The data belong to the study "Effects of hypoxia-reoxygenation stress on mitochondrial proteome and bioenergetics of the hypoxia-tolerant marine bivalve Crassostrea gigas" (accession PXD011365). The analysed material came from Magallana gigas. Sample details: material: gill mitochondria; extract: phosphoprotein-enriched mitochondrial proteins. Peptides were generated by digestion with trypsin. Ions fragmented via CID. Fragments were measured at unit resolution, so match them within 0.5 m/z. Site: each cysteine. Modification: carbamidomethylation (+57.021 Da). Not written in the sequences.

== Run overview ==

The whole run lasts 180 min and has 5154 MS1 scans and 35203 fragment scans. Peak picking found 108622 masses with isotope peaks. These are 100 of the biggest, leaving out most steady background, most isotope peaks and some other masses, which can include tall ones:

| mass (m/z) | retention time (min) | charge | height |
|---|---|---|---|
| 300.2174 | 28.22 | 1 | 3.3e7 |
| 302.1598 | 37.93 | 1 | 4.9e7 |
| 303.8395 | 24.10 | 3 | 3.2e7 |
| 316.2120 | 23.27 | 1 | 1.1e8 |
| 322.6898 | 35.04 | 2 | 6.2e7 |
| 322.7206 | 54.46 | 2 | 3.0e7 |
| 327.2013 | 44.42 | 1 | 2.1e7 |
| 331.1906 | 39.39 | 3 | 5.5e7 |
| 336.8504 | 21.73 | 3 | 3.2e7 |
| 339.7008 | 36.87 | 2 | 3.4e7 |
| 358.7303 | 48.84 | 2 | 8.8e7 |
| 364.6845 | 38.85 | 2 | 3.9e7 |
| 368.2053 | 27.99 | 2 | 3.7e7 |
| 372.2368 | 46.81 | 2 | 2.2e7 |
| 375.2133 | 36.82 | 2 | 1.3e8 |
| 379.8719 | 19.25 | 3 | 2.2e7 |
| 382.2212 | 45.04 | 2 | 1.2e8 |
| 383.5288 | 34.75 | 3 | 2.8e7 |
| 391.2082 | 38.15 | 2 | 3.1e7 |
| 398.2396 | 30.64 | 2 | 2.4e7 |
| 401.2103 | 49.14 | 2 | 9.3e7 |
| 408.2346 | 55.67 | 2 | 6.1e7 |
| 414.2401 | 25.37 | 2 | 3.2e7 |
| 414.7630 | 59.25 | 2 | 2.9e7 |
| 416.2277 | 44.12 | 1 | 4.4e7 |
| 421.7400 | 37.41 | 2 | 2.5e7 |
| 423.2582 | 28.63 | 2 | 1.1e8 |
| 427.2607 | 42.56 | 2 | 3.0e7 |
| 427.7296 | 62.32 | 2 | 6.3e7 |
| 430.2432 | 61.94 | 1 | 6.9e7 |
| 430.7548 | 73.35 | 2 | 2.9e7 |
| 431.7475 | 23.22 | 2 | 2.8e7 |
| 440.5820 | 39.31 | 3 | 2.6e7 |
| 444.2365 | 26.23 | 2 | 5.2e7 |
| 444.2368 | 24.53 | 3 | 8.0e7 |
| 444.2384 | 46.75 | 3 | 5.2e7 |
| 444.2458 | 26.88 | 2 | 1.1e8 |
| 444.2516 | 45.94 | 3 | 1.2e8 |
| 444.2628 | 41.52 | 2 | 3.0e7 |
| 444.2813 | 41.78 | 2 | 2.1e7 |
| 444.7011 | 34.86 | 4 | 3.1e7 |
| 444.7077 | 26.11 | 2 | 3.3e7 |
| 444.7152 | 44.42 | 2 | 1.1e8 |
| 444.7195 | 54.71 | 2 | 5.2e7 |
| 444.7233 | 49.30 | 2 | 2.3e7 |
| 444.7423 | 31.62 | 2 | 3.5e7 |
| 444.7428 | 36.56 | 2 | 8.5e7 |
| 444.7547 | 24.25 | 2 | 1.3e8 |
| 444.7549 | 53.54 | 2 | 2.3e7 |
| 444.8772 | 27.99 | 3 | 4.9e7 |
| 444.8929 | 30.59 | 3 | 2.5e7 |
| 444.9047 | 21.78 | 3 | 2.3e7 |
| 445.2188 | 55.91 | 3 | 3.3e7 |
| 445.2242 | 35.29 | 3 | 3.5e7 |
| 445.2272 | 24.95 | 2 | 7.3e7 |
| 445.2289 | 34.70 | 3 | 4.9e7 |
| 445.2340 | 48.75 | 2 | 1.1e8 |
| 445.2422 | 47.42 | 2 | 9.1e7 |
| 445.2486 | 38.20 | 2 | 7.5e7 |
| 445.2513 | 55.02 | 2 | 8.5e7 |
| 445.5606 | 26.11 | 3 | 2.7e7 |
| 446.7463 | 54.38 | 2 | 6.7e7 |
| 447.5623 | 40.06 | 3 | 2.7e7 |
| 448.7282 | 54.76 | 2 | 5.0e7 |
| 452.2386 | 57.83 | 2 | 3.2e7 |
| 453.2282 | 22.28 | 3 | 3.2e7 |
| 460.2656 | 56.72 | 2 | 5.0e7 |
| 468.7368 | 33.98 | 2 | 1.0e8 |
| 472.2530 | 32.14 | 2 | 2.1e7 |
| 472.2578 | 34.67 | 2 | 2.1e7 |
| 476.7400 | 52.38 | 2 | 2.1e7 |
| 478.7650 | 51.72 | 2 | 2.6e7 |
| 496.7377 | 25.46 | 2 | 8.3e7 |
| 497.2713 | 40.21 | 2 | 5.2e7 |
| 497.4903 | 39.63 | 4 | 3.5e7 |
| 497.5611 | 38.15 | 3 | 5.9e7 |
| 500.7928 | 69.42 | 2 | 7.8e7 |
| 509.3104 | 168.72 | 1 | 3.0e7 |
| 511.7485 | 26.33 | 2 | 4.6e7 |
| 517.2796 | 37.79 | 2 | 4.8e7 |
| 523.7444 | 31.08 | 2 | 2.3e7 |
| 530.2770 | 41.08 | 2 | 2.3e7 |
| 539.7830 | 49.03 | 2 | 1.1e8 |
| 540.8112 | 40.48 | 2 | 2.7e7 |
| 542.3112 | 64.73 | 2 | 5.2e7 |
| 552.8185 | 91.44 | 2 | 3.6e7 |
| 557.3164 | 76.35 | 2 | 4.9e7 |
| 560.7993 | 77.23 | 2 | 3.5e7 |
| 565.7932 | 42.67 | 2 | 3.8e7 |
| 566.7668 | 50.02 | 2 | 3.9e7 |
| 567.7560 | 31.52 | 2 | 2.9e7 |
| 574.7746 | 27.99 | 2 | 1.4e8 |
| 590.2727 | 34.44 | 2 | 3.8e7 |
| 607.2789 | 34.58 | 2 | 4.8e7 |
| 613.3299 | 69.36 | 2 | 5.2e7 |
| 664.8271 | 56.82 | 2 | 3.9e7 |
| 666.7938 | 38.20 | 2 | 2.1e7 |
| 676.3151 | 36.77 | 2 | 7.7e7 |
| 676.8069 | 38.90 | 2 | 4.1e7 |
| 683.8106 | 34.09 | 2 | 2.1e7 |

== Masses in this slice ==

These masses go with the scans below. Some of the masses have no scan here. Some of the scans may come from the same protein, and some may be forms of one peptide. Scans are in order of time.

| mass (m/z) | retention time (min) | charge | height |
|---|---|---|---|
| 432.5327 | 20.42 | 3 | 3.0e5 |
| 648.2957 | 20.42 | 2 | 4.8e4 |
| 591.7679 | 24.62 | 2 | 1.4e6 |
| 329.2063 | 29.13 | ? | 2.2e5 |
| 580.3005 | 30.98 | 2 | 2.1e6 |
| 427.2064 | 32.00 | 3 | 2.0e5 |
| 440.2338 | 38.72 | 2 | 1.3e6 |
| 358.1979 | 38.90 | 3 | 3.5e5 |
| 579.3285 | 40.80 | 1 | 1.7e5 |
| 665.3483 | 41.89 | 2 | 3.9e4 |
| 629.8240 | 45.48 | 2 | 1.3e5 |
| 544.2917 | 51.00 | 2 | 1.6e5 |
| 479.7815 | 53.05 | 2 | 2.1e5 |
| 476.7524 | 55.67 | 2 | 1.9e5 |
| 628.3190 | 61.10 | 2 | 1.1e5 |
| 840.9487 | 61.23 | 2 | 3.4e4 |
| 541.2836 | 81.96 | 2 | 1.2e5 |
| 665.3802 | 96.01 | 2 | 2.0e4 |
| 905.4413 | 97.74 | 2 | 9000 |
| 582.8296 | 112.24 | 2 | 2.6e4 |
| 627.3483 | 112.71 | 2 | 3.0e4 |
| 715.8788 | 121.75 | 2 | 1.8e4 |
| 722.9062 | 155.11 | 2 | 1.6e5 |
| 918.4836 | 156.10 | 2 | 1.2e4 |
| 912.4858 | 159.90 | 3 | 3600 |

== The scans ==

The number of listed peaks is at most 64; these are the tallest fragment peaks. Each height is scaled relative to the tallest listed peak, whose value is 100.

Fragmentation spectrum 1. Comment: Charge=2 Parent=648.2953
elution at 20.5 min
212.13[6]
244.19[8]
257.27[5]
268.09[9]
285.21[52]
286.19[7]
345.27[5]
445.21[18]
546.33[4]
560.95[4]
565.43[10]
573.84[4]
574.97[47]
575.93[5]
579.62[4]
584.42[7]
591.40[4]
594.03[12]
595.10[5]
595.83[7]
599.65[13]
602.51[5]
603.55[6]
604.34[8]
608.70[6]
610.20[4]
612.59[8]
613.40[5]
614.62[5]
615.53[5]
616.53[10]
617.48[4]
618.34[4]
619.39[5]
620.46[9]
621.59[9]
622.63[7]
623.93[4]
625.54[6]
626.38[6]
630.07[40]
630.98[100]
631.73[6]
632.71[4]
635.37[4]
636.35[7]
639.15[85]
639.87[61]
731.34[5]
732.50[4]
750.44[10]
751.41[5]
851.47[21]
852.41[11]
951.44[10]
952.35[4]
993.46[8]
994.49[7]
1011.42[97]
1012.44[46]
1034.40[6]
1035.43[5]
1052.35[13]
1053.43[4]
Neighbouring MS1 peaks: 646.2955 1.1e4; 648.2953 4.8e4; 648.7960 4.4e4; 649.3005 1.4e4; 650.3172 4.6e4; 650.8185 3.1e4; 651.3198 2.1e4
Ion assignments:
244.19	y2
257.27	a2
285.21	b2
345.27	y3
445.21	b3
546.33	b4
565.43	y5
574.97	y10^2+
618.34	y6-H2O
619.39	y6-NH3
636.35	y6
639.15	precursor-H2O^2+
731.34	b6
750.44	y7
751.41	y7 M+1
851.47	y8
852.41	y8 M+1
951.44	b8
952.35	b8 M+1
993.46	y9-H2O
1011.42	y9
1012.44	y9 M+1
1034.40	b9-H2O
1052.35	b9
1053.43	b9 M+1
Rank 1: FHCTNAGYTPK
Est. probability: 0.99
Protein: Glucosidase 2 subunit beta (A0A8W8L0L3, Magallana gigas)

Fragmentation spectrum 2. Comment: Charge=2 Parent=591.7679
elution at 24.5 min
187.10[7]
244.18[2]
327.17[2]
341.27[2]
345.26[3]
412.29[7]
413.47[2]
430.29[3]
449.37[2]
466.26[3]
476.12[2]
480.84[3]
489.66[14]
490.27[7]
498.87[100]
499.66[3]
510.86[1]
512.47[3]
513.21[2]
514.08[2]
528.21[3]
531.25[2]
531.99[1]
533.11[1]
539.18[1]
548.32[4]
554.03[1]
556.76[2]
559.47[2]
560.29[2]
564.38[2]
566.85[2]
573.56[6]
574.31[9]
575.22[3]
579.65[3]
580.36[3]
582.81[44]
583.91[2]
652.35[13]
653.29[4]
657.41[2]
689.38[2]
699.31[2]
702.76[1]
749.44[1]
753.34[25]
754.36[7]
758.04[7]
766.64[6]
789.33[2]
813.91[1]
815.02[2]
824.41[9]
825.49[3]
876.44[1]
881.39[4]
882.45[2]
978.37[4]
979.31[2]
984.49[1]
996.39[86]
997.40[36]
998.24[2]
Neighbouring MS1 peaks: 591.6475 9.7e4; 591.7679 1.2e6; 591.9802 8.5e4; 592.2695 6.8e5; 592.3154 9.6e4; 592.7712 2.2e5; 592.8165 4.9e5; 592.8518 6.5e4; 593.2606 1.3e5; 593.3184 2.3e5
Ion assignments: none made
Rank 1: unidentified

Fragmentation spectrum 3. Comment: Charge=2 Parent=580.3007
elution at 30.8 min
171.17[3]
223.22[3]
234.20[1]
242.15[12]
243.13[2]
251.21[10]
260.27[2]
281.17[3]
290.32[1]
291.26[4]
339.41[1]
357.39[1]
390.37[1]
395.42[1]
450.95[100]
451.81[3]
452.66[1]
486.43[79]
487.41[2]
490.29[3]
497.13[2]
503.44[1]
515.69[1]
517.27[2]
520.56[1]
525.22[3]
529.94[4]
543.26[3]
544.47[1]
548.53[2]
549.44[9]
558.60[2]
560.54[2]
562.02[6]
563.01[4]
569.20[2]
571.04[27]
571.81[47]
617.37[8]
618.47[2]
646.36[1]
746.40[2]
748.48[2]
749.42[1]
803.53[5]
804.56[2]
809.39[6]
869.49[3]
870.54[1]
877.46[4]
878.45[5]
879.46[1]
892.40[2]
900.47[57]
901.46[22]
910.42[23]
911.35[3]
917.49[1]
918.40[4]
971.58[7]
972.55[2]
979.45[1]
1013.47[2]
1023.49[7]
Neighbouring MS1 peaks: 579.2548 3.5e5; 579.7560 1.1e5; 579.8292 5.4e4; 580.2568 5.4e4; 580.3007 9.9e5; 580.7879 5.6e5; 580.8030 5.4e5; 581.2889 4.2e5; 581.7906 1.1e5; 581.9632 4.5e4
Ion assignments: none made
Rank 1: no reliable match

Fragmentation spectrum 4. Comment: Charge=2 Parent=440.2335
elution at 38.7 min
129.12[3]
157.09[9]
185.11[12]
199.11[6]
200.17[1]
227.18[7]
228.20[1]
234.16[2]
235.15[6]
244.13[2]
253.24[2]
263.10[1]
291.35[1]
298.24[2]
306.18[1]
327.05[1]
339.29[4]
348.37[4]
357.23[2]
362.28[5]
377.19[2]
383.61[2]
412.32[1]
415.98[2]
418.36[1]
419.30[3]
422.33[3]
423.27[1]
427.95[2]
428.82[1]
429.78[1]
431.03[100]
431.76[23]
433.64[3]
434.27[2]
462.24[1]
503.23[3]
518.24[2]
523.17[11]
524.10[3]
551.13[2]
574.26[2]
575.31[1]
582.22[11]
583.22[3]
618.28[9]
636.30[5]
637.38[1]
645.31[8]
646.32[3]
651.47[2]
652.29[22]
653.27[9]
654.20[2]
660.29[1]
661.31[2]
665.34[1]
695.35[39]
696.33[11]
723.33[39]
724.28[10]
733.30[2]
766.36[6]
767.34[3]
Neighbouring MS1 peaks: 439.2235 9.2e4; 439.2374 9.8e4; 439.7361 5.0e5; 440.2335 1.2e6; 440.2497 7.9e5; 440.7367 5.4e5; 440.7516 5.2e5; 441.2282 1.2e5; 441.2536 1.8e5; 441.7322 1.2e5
Ion assignments:
157.09	b2
244.13	b3
339.29	b4-H2O
357.23	b4
362.28	y7^2+
419.30	y4-NH3
431.03	precursor-H2O^2+
523.17	y5
524.10	y5 M+1
618.28	y6-H2O or a7
636.30	y6
637.38	y6 M+1
723.33	y7
724.28	y7 M+1
Rank 1: GVSISMASK
Est. probability: 0.99
Protein: Glucosidase 2 subunit beta (A0A8W8L0L3, Magallana gigas)

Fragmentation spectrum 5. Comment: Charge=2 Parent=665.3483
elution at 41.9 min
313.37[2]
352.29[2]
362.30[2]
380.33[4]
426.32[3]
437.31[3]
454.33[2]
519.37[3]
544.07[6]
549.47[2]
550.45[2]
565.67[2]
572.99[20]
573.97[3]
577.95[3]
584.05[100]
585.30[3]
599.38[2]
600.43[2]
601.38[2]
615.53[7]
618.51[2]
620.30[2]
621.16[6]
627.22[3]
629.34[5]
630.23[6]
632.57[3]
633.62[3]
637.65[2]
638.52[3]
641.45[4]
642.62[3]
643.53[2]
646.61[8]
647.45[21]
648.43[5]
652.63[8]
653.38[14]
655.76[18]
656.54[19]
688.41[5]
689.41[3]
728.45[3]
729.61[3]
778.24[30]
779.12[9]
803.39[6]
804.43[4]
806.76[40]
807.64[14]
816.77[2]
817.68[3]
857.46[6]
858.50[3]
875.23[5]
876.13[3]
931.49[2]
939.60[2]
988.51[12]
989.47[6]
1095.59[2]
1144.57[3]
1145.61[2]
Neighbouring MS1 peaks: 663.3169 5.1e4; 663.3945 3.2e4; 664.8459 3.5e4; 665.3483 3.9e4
Ion assignments:
362.30	y3
380.33	b5-H2O
572.99	y10^2+
641.45	b7
655.76	precursor-H2O^2+
688.41	y5
689.41	y5 M+1
803.39	y6
931.49	y7
988.51	y8
989.47	y8 M+1
1095.59	b10
1144.57	y10
1145.61	y10 M+1
Rank 1: ALGVGKDYYQSK isolated at M+1
Est. probability: 0.99
Protein: non-specific protein-tyrosine kinase (CGI_10014126, K1P9Y6, Magallana gigas)

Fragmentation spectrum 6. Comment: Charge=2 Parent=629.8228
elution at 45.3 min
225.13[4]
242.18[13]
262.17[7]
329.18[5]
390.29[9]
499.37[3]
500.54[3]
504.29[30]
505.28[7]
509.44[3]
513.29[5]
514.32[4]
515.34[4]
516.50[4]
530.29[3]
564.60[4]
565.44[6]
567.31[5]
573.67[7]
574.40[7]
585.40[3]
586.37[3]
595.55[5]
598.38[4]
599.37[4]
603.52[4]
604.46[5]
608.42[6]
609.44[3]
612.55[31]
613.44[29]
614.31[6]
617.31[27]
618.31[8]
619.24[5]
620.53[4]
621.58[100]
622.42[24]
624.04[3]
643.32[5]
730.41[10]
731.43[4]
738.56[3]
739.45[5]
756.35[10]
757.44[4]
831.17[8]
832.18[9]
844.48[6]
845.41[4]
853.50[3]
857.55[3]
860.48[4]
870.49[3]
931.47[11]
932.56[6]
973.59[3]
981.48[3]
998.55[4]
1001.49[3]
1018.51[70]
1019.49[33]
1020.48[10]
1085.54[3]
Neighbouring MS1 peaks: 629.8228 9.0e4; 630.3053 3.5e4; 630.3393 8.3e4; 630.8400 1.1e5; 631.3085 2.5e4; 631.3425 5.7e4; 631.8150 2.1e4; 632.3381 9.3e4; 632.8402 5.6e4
Ion assignments: none made
Rank 1: unidentified

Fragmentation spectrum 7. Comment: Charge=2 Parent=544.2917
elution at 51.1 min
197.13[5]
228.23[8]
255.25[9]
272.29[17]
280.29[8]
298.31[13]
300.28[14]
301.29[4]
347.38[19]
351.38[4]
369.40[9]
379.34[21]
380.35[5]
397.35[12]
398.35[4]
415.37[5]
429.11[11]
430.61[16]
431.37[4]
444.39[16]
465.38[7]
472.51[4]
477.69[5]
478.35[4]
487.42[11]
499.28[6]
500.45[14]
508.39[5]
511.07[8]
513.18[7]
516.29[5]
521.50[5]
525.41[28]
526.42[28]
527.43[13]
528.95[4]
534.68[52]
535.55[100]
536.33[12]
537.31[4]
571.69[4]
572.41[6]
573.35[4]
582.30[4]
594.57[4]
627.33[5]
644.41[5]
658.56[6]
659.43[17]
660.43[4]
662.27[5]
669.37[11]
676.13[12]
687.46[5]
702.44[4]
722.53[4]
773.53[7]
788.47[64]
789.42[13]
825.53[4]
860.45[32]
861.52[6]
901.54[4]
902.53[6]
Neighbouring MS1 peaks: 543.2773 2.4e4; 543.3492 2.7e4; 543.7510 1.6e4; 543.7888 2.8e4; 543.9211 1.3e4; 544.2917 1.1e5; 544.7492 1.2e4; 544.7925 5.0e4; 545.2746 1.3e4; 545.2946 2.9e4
Ion assignments:
272.29	a2
300.28	b2
347.38	y3
444.39	y4
516.29	b4
535.55	precursor-H2O^2+
572.41	y5
627.33	b5-NH3
644.41	b5
659.43	y6
660.43	y6 M+1
788.47	y7
789.42	y7 M+1
901.54	y8
Rank 1: WLESQPVTK
Est. probability: 0.99
Protein: G protein-coupled receptor kinase (A0A8W8IP76, Magallana gigas)

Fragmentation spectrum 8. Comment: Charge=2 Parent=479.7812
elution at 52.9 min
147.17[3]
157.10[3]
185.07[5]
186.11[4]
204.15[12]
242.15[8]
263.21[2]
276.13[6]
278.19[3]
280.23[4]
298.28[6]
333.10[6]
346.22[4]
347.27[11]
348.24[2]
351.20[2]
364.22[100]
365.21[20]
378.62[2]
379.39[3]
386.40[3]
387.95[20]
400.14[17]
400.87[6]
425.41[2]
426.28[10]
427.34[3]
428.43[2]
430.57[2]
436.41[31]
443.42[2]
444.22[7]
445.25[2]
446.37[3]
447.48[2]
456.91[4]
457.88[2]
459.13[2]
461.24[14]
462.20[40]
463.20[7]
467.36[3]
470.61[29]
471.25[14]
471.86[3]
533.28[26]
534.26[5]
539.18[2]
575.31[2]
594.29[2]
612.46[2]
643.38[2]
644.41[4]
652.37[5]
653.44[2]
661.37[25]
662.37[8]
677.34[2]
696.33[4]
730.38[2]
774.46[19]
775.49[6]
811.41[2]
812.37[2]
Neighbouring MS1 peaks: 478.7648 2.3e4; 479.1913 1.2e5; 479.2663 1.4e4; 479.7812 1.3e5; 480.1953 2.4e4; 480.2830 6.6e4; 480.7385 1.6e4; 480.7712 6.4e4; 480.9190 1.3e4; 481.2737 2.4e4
Ion assignments:
147.17	y1
157.10	a2
185.07	b2
280.23	b3-H2O
298.28	b3
347.27	y3
387.95	y7^2+
426.28	b4
427.34	b4 M+1
436.41	y8^2+
446.37	y4
470.61	precursor-H2O^2+
533.28	y5
534.26	y5 M+1
594.29	b6-H2O
612.46	b6
643.38	y6-H2O
644.41	y6-NH3
661.37	y6
662.37	y6 M+1
774.46	y7
775.49	y7 M+1
Rank 1: SPLQSVSLK
Est. probability: 0.99
Protein: Uncharacterized protein (A0A8W8IX81, Magallana gigas)

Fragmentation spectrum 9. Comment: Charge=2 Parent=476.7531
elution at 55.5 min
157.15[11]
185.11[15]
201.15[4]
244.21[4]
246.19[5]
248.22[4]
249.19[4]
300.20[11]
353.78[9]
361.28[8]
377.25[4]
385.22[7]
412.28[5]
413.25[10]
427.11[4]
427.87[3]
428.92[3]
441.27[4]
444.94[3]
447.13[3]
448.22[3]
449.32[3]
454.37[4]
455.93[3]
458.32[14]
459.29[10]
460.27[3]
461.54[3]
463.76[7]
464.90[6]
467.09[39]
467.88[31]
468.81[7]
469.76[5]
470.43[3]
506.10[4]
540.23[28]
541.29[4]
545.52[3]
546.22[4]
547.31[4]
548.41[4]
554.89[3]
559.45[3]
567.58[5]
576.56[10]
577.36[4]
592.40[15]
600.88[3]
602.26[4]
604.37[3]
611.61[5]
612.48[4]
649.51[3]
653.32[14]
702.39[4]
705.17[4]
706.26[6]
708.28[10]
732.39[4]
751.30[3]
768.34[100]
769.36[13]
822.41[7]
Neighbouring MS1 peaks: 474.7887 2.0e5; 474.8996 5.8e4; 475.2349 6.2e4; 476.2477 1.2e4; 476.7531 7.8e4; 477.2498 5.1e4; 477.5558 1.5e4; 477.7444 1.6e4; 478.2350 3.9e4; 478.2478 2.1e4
Ion assignments:
157.15	a2
185.11	b2
248.22	y2
300.20	b3
377.25	y3
413.25	b4
540.23	y4
541.29	y4 M+1
653.32	y5
751.30	y6-NH3
768.34	y6
769.36	y6 M+1
Rank 1: ALDIYETK
Est. probability: 0.99
Protein: Kinesin light chain (A0A8W8HVU4, Magallana gigas)

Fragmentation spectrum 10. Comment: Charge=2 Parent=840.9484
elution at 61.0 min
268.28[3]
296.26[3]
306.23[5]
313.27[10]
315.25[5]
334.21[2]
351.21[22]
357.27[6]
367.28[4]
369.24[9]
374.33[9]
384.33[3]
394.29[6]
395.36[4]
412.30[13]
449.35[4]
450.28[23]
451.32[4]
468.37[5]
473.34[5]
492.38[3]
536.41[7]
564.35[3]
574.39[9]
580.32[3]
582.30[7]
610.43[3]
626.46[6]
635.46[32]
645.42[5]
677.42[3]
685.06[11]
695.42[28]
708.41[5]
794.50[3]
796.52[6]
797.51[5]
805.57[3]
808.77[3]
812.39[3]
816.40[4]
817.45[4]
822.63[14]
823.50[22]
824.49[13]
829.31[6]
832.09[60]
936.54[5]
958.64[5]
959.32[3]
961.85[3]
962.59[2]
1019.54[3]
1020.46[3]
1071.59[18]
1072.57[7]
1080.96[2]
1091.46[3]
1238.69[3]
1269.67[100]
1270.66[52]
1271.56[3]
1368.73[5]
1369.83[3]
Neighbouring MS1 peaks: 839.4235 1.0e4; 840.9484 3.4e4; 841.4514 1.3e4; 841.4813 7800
Ion assignments:
296.26	b3-NH3
313.27	b3
384.33	a4
394.29	b4-H2O
412.30	b4
492.38	b5-NH3
536.41	y11^2+
582.30	a6
610.43	b6
635.46	y13^2+
645.42	y6
685.06	y14^2+
794.50	b8
816.40	y8
832.09	precursor-H2O^2+
1019.54	b11-NH3
1071.59	y11
1072.57	y11 M+1
1269.67	y13
1270.66	y13 M+1
1368.73	y14
1369.83	y14 M+1
Rank 1: QALVPTPSAGNPNISSK
Est. probability: 0.90
Protein: Mitochondria-eating protein C-terminal domain-containing protein (A0A8W8KMA0, Magallana gigas)

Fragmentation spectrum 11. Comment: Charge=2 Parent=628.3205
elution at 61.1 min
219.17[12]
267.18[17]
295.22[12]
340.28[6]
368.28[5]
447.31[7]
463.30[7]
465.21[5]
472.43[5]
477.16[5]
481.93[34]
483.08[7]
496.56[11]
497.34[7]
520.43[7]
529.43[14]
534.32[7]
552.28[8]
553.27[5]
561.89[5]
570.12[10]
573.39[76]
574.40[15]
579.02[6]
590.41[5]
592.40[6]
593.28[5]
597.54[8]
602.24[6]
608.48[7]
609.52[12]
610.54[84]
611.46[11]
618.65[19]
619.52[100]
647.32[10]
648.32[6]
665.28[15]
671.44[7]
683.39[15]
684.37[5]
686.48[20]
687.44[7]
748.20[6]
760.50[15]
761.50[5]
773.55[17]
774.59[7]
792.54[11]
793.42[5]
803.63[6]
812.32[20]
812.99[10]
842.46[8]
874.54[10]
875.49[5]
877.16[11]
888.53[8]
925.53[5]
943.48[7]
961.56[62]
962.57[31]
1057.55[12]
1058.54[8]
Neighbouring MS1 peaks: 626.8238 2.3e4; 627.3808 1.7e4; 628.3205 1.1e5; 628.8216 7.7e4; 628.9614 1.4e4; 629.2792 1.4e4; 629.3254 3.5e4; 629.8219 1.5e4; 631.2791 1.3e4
Ion assignments:
267.18	a2
295.22	b2
465.21	b4-H2O
552.28	b5-H2O
573.39	y5
574.40	y5 M+1
619.52	precursor-H2O^2+
665.28	b6-H2O
683.39	b6
684.37	b6 M+1
686.48	y6
687.44	y6 M+1
773.55	y7
774.59	y7 M+1
874.54	y8
875.49	y8 M+1
943.48	y9-H2O
961.56	y9
962.57	y9 M+1
Rank 1: YMSTSLPVTTR
Est. probability: 0.99
Protein: Uncharacterized protein (A0A8W8MI54, Magallana gigas)

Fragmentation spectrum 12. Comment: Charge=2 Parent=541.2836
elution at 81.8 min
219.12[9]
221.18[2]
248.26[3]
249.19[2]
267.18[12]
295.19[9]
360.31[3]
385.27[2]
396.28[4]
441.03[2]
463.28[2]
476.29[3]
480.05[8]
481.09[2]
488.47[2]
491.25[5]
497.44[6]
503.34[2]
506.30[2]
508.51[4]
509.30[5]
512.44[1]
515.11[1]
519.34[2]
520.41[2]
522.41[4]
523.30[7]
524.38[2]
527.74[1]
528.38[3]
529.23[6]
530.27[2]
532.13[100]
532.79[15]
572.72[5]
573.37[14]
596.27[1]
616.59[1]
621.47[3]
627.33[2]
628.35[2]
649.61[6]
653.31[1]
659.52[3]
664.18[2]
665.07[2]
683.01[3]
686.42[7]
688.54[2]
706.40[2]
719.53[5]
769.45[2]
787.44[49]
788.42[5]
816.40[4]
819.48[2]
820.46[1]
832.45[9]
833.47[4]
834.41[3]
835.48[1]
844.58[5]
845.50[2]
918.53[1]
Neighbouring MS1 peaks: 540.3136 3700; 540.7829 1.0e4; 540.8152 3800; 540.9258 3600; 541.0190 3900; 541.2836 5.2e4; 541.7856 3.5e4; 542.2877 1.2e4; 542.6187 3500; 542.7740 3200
Ion assignments:
248.26	y2
267.18	a2
295.19	b2
396.28	b3
476.29	y4
491.25	b4-H2O
509.30	b4
532.13	precursor-H2O^2+
573.37	y5
686.42	y6
719.53	b6
787.44	y7
788.42	y7 M+1
816.40	b7-H2O
Rank 1: YMTLPLDTK
Est. probability: 0.99
Protein: Glutamine synthetase (A0A8W8L021, Magallana gigas)

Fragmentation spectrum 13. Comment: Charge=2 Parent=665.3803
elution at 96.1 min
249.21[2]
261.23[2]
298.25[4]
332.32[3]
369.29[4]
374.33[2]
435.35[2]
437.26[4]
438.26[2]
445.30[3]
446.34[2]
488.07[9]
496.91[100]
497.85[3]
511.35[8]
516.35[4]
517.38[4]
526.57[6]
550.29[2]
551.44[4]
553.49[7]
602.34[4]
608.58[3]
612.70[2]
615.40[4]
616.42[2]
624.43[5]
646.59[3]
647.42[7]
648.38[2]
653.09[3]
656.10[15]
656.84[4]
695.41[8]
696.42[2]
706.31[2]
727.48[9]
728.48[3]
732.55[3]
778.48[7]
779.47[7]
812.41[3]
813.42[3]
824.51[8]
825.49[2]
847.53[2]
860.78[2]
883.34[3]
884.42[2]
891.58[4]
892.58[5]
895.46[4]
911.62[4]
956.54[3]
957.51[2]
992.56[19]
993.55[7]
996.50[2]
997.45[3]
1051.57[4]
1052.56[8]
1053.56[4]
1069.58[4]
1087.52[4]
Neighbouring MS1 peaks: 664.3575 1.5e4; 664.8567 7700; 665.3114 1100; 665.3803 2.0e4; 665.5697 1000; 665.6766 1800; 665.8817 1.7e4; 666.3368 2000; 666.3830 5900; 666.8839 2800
Ion assignments:
261.23	y2
374.33	y3
435.35	b4
488.07	y9-H2O^2+
496.91	y9^2+
511.35	y4
624.43	y5
656.10	precursor-H2O^2+
695.41	y6
696.42	y6 M+1
706.31	b7
824.51	y7
825.49	y7 M+1
895.46	y8
956.54	b9
957.51	b9 M+1
992.56	y9
993.55	y9 M+1
1051.57	b10-H2O
1052.56	b10-NH3
1053.56	b10-NH3 M+1
1069.58	b10
Rank 1: [Gln->pyro-Glu]-QIIPAEAIHINK
Est. probability: 0.99
Protein: non-specific protein-tyrosine kinase (CGI_10014126, K1P9Y6, Magallana gigas)

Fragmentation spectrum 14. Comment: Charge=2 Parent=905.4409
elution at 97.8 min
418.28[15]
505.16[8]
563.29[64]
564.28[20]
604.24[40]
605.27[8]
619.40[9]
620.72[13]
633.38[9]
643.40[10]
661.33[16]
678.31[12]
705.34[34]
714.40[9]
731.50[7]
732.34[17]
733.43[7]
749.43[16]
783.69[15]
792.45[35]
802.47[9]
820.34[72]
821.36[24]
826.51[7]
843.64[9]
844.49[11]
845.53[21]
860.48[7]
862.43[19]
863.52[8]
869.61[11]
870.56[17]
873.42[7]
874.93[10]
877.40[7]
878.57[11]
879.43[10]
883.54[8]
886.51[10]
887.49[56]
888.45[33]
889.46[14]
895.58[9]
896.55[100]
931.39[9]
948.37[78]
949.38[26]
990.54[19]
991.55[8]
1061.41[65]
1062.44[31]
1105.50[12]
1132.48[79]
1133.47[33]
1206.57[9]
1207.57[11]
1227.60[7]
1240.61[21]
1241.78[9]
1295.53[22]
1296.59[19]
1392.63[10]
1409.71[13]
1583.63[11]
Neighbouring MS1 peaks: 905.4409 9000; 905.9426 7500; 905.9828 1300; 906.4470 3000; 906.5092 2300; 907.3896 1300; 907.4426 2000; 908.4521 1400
Ion assignments:
418.28	y3
604.24	y4
605.27	y4 M+1
661.33	b6-NH3
678.31	b6
705.34	y5
731.50	b7-H2O
732.34	b7-NH3
733.43	b7-NH3 M+1
749.43	b7
792.45	y13^2+
820.34	y6
821.36	y6 M+1
844.49	b8-H2O
862.43	b8
863.52	b8 M+1
896.55	precursor-H2O^2+
931.39	y7-NH3
948.37	y7
949.38	y7 M+1
990.54	b9
991.55	b9 M+1
1061.41	y8
1062.44	y8 M+1
1105.50	b10
1132.48	y9
1133.47	y9 M+1
1206.57	b11
1295.53	y10
1296.59	y10 M+1
1392.63	b12
1409.71	y11
1583.63	y13
Rank 1: LLSSNYALQDTWENR
Est. probability: 0.99
Protein: 28S ribosomal protein S27, mitochondrial (A0A8W8ICR8, Magallana gigas)

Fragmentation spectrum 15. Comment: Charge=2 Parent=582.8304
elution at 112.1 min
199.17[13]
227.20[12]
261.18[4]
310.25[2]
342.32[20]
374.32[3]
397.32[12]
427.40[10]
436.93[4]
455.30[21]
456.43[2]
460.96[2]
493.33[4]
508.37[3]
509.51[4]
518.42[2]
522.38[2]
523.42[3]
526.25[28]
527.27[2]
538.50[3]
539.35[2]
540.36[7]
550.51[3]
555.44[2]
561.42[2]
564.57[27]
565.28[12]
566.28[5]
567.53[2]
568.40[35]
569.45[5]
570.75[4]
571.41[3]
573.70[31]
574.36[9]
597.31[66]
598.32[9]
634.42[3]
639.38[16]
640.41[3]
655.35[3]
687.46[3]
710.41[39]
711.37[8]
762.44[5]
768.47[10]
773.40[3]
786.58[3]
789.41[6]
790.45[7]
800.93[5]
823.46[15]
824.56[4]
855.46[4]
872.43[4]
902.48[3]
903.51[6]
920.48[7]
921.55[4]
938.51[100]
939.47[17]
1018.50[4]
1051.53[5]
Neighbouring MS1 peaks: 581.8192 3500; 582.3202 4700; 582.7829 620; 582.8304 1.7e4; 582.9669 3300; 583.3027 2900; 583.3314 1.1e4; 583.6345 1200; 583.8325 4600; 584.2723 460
Ion assignments:
199.17	a2
227.20	b2
310.25	y2
342.32	b3
397.32	y3
427.40	a4
455.30	b4
456.43	b4 M+1
526.25	y4
527.27	y4 M+1
540.36	a5
568.40	b5
569.45	b5 M+1
573.70	precursor-H2O^2+
597.31	y5
598.32	y5 M+1
639.38	b6
640.41	b6 M+1
710.41	y6
711.37	y6 M+1
768.47	b7
823.46	y7
824.56	y7 M+1
855.46	b8
920.48	y8-H2O
938.51	y8
939.47	y8 M+1
1018.50	b9
1051.53	y9
Rank 1: LLDLLAESYK
Est. probability: 0.99
Protein: Serine/threonine-protein kinase RIO1 (CGI_10020370, K1QMX2, Magallana gigas)

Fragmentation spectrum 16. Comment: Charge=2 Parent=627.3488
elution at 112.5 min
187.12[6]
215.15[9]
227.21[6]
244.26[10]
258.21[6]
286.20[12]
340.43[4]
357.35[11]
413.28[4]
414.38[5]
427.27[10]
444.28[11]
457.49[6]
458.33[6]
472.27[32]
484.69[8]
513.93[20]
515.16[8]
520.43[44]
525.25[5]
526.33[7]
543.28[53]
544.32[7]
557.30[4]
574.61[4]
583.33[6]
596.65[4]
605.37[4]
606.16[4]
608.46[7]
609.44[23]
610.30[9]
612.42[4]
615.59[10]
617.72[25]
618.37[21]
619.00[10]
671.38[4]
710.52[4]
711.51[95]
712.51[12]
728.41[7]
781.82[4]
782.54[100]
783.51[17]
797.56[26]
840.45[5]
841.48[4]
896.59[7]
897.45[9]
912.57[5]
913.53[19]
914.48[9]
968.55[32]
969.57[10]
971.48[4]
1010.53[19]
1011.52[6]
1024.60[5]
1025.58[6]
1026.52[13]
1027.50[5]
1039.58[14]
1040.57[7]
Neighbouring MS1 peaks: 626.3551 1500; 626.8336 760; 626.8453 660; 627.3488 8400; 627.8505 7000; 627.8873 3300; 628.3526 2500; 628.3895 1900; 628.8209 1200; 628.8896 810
Ion assignments:
187.12	a2
215.15	b2
227.21	y2-NH3
244.26	y2
258.21	a3
286.20	b3
357.35	y3
414.38	y4
444.28	a4
472.27	b4
520.43	y10^2+
525.25	b5-H2O
526.33	b5-NH3
543.28	b5
544.32	b5 M+1
612.42	a6
618.37	precursor-H2O^2+
711.51	y7
712.51	y7 M+1
782.54	y8
783.51	y8 M+1
840.45	b8
897.45	b9
968.55	y9
969.57	y9 M+1
1010.53	b10
1011.52	b10 M+1
1039.58	y10
1040.57	y10 M+1
Rank 1: DVAWAPSIGLPK
Est. probability: 0.99
Protein: Protein SEC13 homolog (CGI_10012685, K1R2G9, Magallana gigas)

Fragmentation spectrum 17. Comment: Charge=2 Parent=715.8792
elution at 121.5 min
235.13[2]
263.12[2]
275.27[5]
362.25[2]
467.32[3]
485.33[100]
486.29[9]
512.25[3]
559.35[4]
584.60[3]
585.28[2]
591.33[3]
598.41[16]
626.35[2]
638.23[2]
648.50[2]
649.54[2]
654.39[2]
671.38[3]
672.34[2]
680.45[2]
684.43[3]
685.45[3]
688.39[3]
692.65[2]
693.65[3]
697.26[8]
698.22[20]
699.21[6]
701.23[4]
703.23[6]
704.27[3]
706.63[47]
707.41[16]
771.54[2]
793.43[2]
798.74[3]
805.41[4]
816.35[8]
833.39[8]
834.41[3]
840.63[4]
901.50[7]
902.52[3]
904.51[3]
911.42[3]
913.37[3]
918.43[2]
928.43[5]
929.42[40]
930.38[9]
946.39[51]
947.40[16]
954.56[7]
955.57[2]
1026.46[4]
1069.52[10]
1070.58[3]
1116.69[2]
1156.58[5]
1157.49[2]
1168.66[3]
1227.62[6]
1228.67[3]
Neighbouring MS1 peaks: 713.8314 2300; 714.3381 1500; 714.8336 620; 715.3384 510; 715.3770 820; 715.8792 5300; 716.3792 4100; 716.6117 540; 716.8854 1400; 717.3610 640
Ion assignments:
235.13	a2
263.12	b2
275.27	y3
362.25	b3
467.32	y5-H2O
485.33	y5
486.29	y5 M+1
591.33	b5
598.41	y6
703.23	b6-NH3
704.27	b6-NH3 M+1
706.63	precursor-H2O^2+
805.41	a7
816.35	b7-NH3
833.39	b7
834.41	b7 M+1
840.63	y8
918.43	a8
928.43	b8-H2O
929.42	b8-NH3
930.38	b8-NH3 M+1
946.39	b8
947.40	b8 M+1
954.56	y9
955.57	y9 M+1
1026.46	b9-NH3
1069.52	y10
1070.58	y10 M+1
1156.58	b10
1157.49	b10 M+1
1168.66	y11
1227.62	b11
1228.67	b11 M+1
Rank 1: DFVDNELIPIAGK
Est. probability: 0.99
Protein: Short-chain specific acyl-CoA dehydrogenase, mitochondrial (CGI_10025345, K1QSA2, Magallana gigas)

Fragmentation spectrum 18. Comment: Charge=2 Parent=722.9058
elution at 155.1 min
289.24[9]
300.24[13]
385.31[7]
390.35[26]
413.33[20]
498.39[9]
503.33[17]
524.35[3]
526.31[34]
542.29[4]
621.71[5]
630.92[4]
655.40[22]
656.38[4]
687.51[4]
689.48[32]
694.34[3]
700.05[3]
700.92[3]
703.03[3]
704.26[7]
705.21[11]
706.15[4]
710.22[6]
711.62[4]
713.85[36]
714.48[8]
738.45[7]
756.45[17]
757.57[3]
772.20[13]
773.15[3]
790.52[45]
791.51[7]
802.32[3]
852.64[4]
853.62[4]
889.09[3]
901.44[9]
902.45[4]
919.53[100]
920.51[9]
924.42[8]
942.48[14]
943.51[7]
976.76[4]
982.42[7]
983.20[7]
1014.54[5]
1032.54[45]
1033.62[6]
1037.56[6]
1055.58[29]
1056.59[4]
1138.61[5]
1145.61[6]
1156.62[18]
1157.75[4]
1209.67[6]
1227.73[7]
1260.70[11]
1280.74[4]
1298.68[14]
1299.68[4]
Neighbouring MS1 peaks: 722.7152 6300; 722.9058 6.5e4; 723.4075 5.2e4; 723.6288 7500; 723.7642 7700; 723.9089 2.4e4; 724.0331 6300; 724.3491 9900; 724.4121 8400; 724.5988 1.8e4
Ion assignments:
289.24	y3
300.24	b3
385.31	a4
390.35	y4
413.33	b4
498.39	a5
503.33	y5
526.31	b5
630.92	y11^2+
655.40	b6
656.38	b6 M+1
687.51	y12^2+
689.48	y6
713.85	precursor-H2O^2+
738.45	b7-H2O
756.45	b7
757.57	b7 M+1
790.52	y7
791.51	y7 M+1
901.44	y8-H2O
919.53	y8
920.51	y8 M+1
924.42	b8-H2O
942.48	b8
943.51	b8 M+1
1014.54	y9-H2O
1032.54	y9
1033.62	y9 M+1
1037.56	b9-H2O
1055.58	b9
1056.59	b9 M+1
1138.61	b10-H2O
1145.61	y10
1156.62	b10
1157.75	b10 M+1
1209.67	b11-H2O
1227.73	b11
1260.70	y11
1280.74	b12-H2O
1298.68	b12
1299.68	b12 M+1
Rank 1: ALDLLETWITAAK
Est. probability: 0.99
Protein: 28S ribosomal protein S27, mitochondrial (A0A8W8ICR8, Magallana gigas)

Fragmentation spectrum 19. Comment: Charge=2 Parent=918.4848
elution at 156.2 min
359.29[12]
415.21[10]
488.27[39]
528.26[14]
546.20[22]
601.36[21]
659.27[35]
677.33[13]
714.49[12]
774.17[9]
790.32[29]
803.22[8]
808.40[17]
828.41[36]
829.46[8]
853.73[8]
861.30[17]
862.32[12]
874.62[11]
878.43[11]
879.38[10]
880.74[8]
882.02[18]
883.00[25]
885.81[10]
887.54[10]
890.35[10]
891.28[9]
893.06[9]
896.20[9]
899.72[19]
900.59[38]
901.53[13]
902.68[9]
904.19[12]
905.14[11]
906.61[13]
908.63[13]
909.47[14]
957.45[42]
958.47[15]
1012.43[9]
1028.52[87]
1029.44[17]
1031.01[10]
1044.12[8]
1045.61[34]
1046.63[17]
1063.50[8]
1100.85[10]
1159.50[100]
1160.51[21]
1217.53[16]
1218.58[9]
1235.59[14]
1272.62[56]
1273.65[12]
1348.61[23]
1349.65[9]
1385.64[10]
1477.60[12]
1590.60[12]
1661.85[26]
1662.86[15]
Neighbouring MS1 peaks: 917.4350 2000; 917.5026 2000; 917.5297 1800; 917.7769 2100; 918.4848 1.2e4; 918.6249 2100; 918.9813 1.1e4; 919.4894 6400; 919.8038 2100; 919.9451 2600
Ion assignments: none made
Rank 1: not identified

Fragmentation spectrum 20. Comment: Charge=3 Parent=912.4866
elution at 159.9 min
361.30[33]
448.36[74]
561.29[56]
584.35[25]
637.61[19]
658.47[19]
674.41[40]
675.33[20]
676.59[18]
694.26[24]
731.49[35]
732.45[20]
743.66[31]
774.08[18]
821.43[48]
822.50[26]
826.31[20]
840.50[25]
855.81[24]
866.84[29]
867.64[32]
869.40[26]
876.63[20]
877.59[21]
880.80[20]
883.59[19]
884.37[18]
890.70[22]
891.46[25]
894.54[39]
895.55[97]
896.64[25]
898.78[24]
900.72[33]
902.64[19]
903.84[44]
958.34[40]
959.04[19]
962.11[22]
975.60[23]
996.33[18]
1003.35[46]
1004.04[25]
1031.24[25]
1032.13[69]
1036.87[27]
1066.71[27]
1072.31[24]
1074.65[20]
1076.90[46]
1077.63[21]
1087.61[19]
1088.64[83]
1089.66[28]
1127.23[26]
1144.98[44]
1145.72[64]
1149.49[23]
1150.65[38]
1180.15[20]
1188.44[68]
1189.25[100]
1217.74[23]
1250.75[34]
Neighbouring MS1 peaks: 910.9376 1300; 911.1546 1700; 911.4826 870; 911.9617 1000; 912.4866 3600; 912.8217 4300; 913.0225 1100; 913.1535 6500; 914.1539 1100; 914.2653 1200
Ion assignments:
361.30	y3
448.36	y4
561.29	y5
584.35	b6
637.61	b12^2+
674.41	y6
675.33	y6 M+1
694.26	b13^2+
731.49	b7
732.45	b7 M+1
743.66	b14^2+
821.43	y7
822.50	y7 M+1
958.34	b18^2+
975.60	b9
1003.35	y18^2+
1076.90	y19^2+
1088.64	b10
1089.66	b10 M+1
1144.98	b21^2+
1188.44	b22^2+
1250.75	y11
Rank 1: LQGADVFPFLQGLVTNDVFLLSGER
Est. probability: 0.99
Protein: CAF17 C-terminal domain-containing protein (A0A8W8ILY7, Magallana gigas)

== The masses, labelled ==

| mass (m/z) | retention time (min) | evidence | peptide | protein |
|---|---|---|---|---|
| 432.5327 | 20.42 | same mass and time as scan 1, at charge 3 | FHCTNAGYTPK | Glucosidase 2 subunit beta (A0A8W8L0L3) |
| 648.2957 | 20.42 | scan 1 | FHCTNAGYTPK | Glucosidase 2 subunit beta (A0A8W8L0L3) |
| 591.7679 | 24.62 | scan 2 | unassigned | - |
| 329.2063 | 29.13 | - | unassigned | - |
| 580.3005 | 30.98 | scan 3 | unassigned | - |
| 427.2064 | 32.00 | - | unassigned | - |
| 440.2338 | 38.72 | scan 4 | GVSISMASK | Glucosidase 2 subunit beta (A0A8W8L0L3) |
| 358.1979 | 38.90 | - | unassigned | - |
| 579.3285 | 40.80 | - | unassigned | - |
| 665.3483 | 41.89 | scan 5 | ALGVGKDYYQSK isolated at M+1 | non-specific protein-tyrosine kinase (K1P9Y6) |
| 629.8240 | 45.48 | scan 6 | unassigned | - |
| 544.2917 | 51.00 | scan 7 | WLESQPVTK | G protein-coupled receptor kinase (A0A8W8IP76) |
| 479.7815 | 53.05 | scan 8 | SPLQSVSLK | Uncharacterized protein (A0A8W8IX81) |
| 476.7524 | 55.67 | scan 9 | ALDIYETK | Kinesin light chain (A0A8W8HVU4) |
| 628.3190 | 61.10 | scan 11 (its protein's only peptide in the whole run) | YMSTSLPVTTR | Uncharacterized protein (A0A8W8MI54) (rests on one peptide) |
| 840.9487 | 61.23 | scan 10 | QALVPTPSAGNPNISSK | Mitochondria-eating protein C-terminal domain-containing protein (A0A8W8KMA0) |
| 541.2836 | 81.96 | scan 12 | YMTLPLDTK | Glutamine synthetase (A0A8W8L021) |
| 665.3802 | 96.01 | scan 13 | [Gln->pyro-Glu]-QIIPAEAIHINK | non-specific protein-tyrosine kinase (K1P9Y6) |
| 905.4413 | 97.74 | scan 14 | LLSSNYALQDTWENR | 28S ribosomal protein S27, mitochondrial (A0A8W8ICR8) |
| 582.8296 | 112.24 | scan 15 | LLDLLAESYK | Serine/threonine-protein kinase RIO1 (K1QMX2) |
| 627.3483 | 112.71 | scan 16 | DVAWAPSIGLPK | Protein SEC13 homolog (K1R2G9) |
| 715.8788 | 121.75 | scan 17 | DFVDNELIPIAGK | Short-chain specific acyl-CoA dehydrogenase, mitochondrial (K1QSA2) |
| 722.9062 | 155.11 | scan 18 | ALDLLETWITAAK | 28S ribosomal protein S27, mitochondrial (A0A8W8ICR8) |
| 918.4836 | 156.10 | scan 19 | unassigned | - |
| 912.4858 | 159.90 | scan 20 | LQGADVFPFLQGLVTNDVFLLSGER | CAF17 C-terminal domain-containing protein (A0A8W8ILY7) |

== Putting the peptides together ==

- Scans 1 and 4: 2 peptides of Glucosidase 2 subunit beta (A0A8W8L0L3, Magallana gigas). These scans cover residues 27-35 and 82-92 of its 549 residues.
- Scans 5 and 13: 2 peptides of non-specific protein-tyrosine kinase (CGI_10014126, K1P9Y6, Magallana gigas). These scans cover residues 172-183 and 331-342 of its 1593 residues.
- Scans 14 and 18: 2 peptides of 28S ribosomal protein S27, mitochondrial (A0A8W8ICR8, Magallana gigas). These scans cover residues 26-40 and 280-292 of its 486 residues.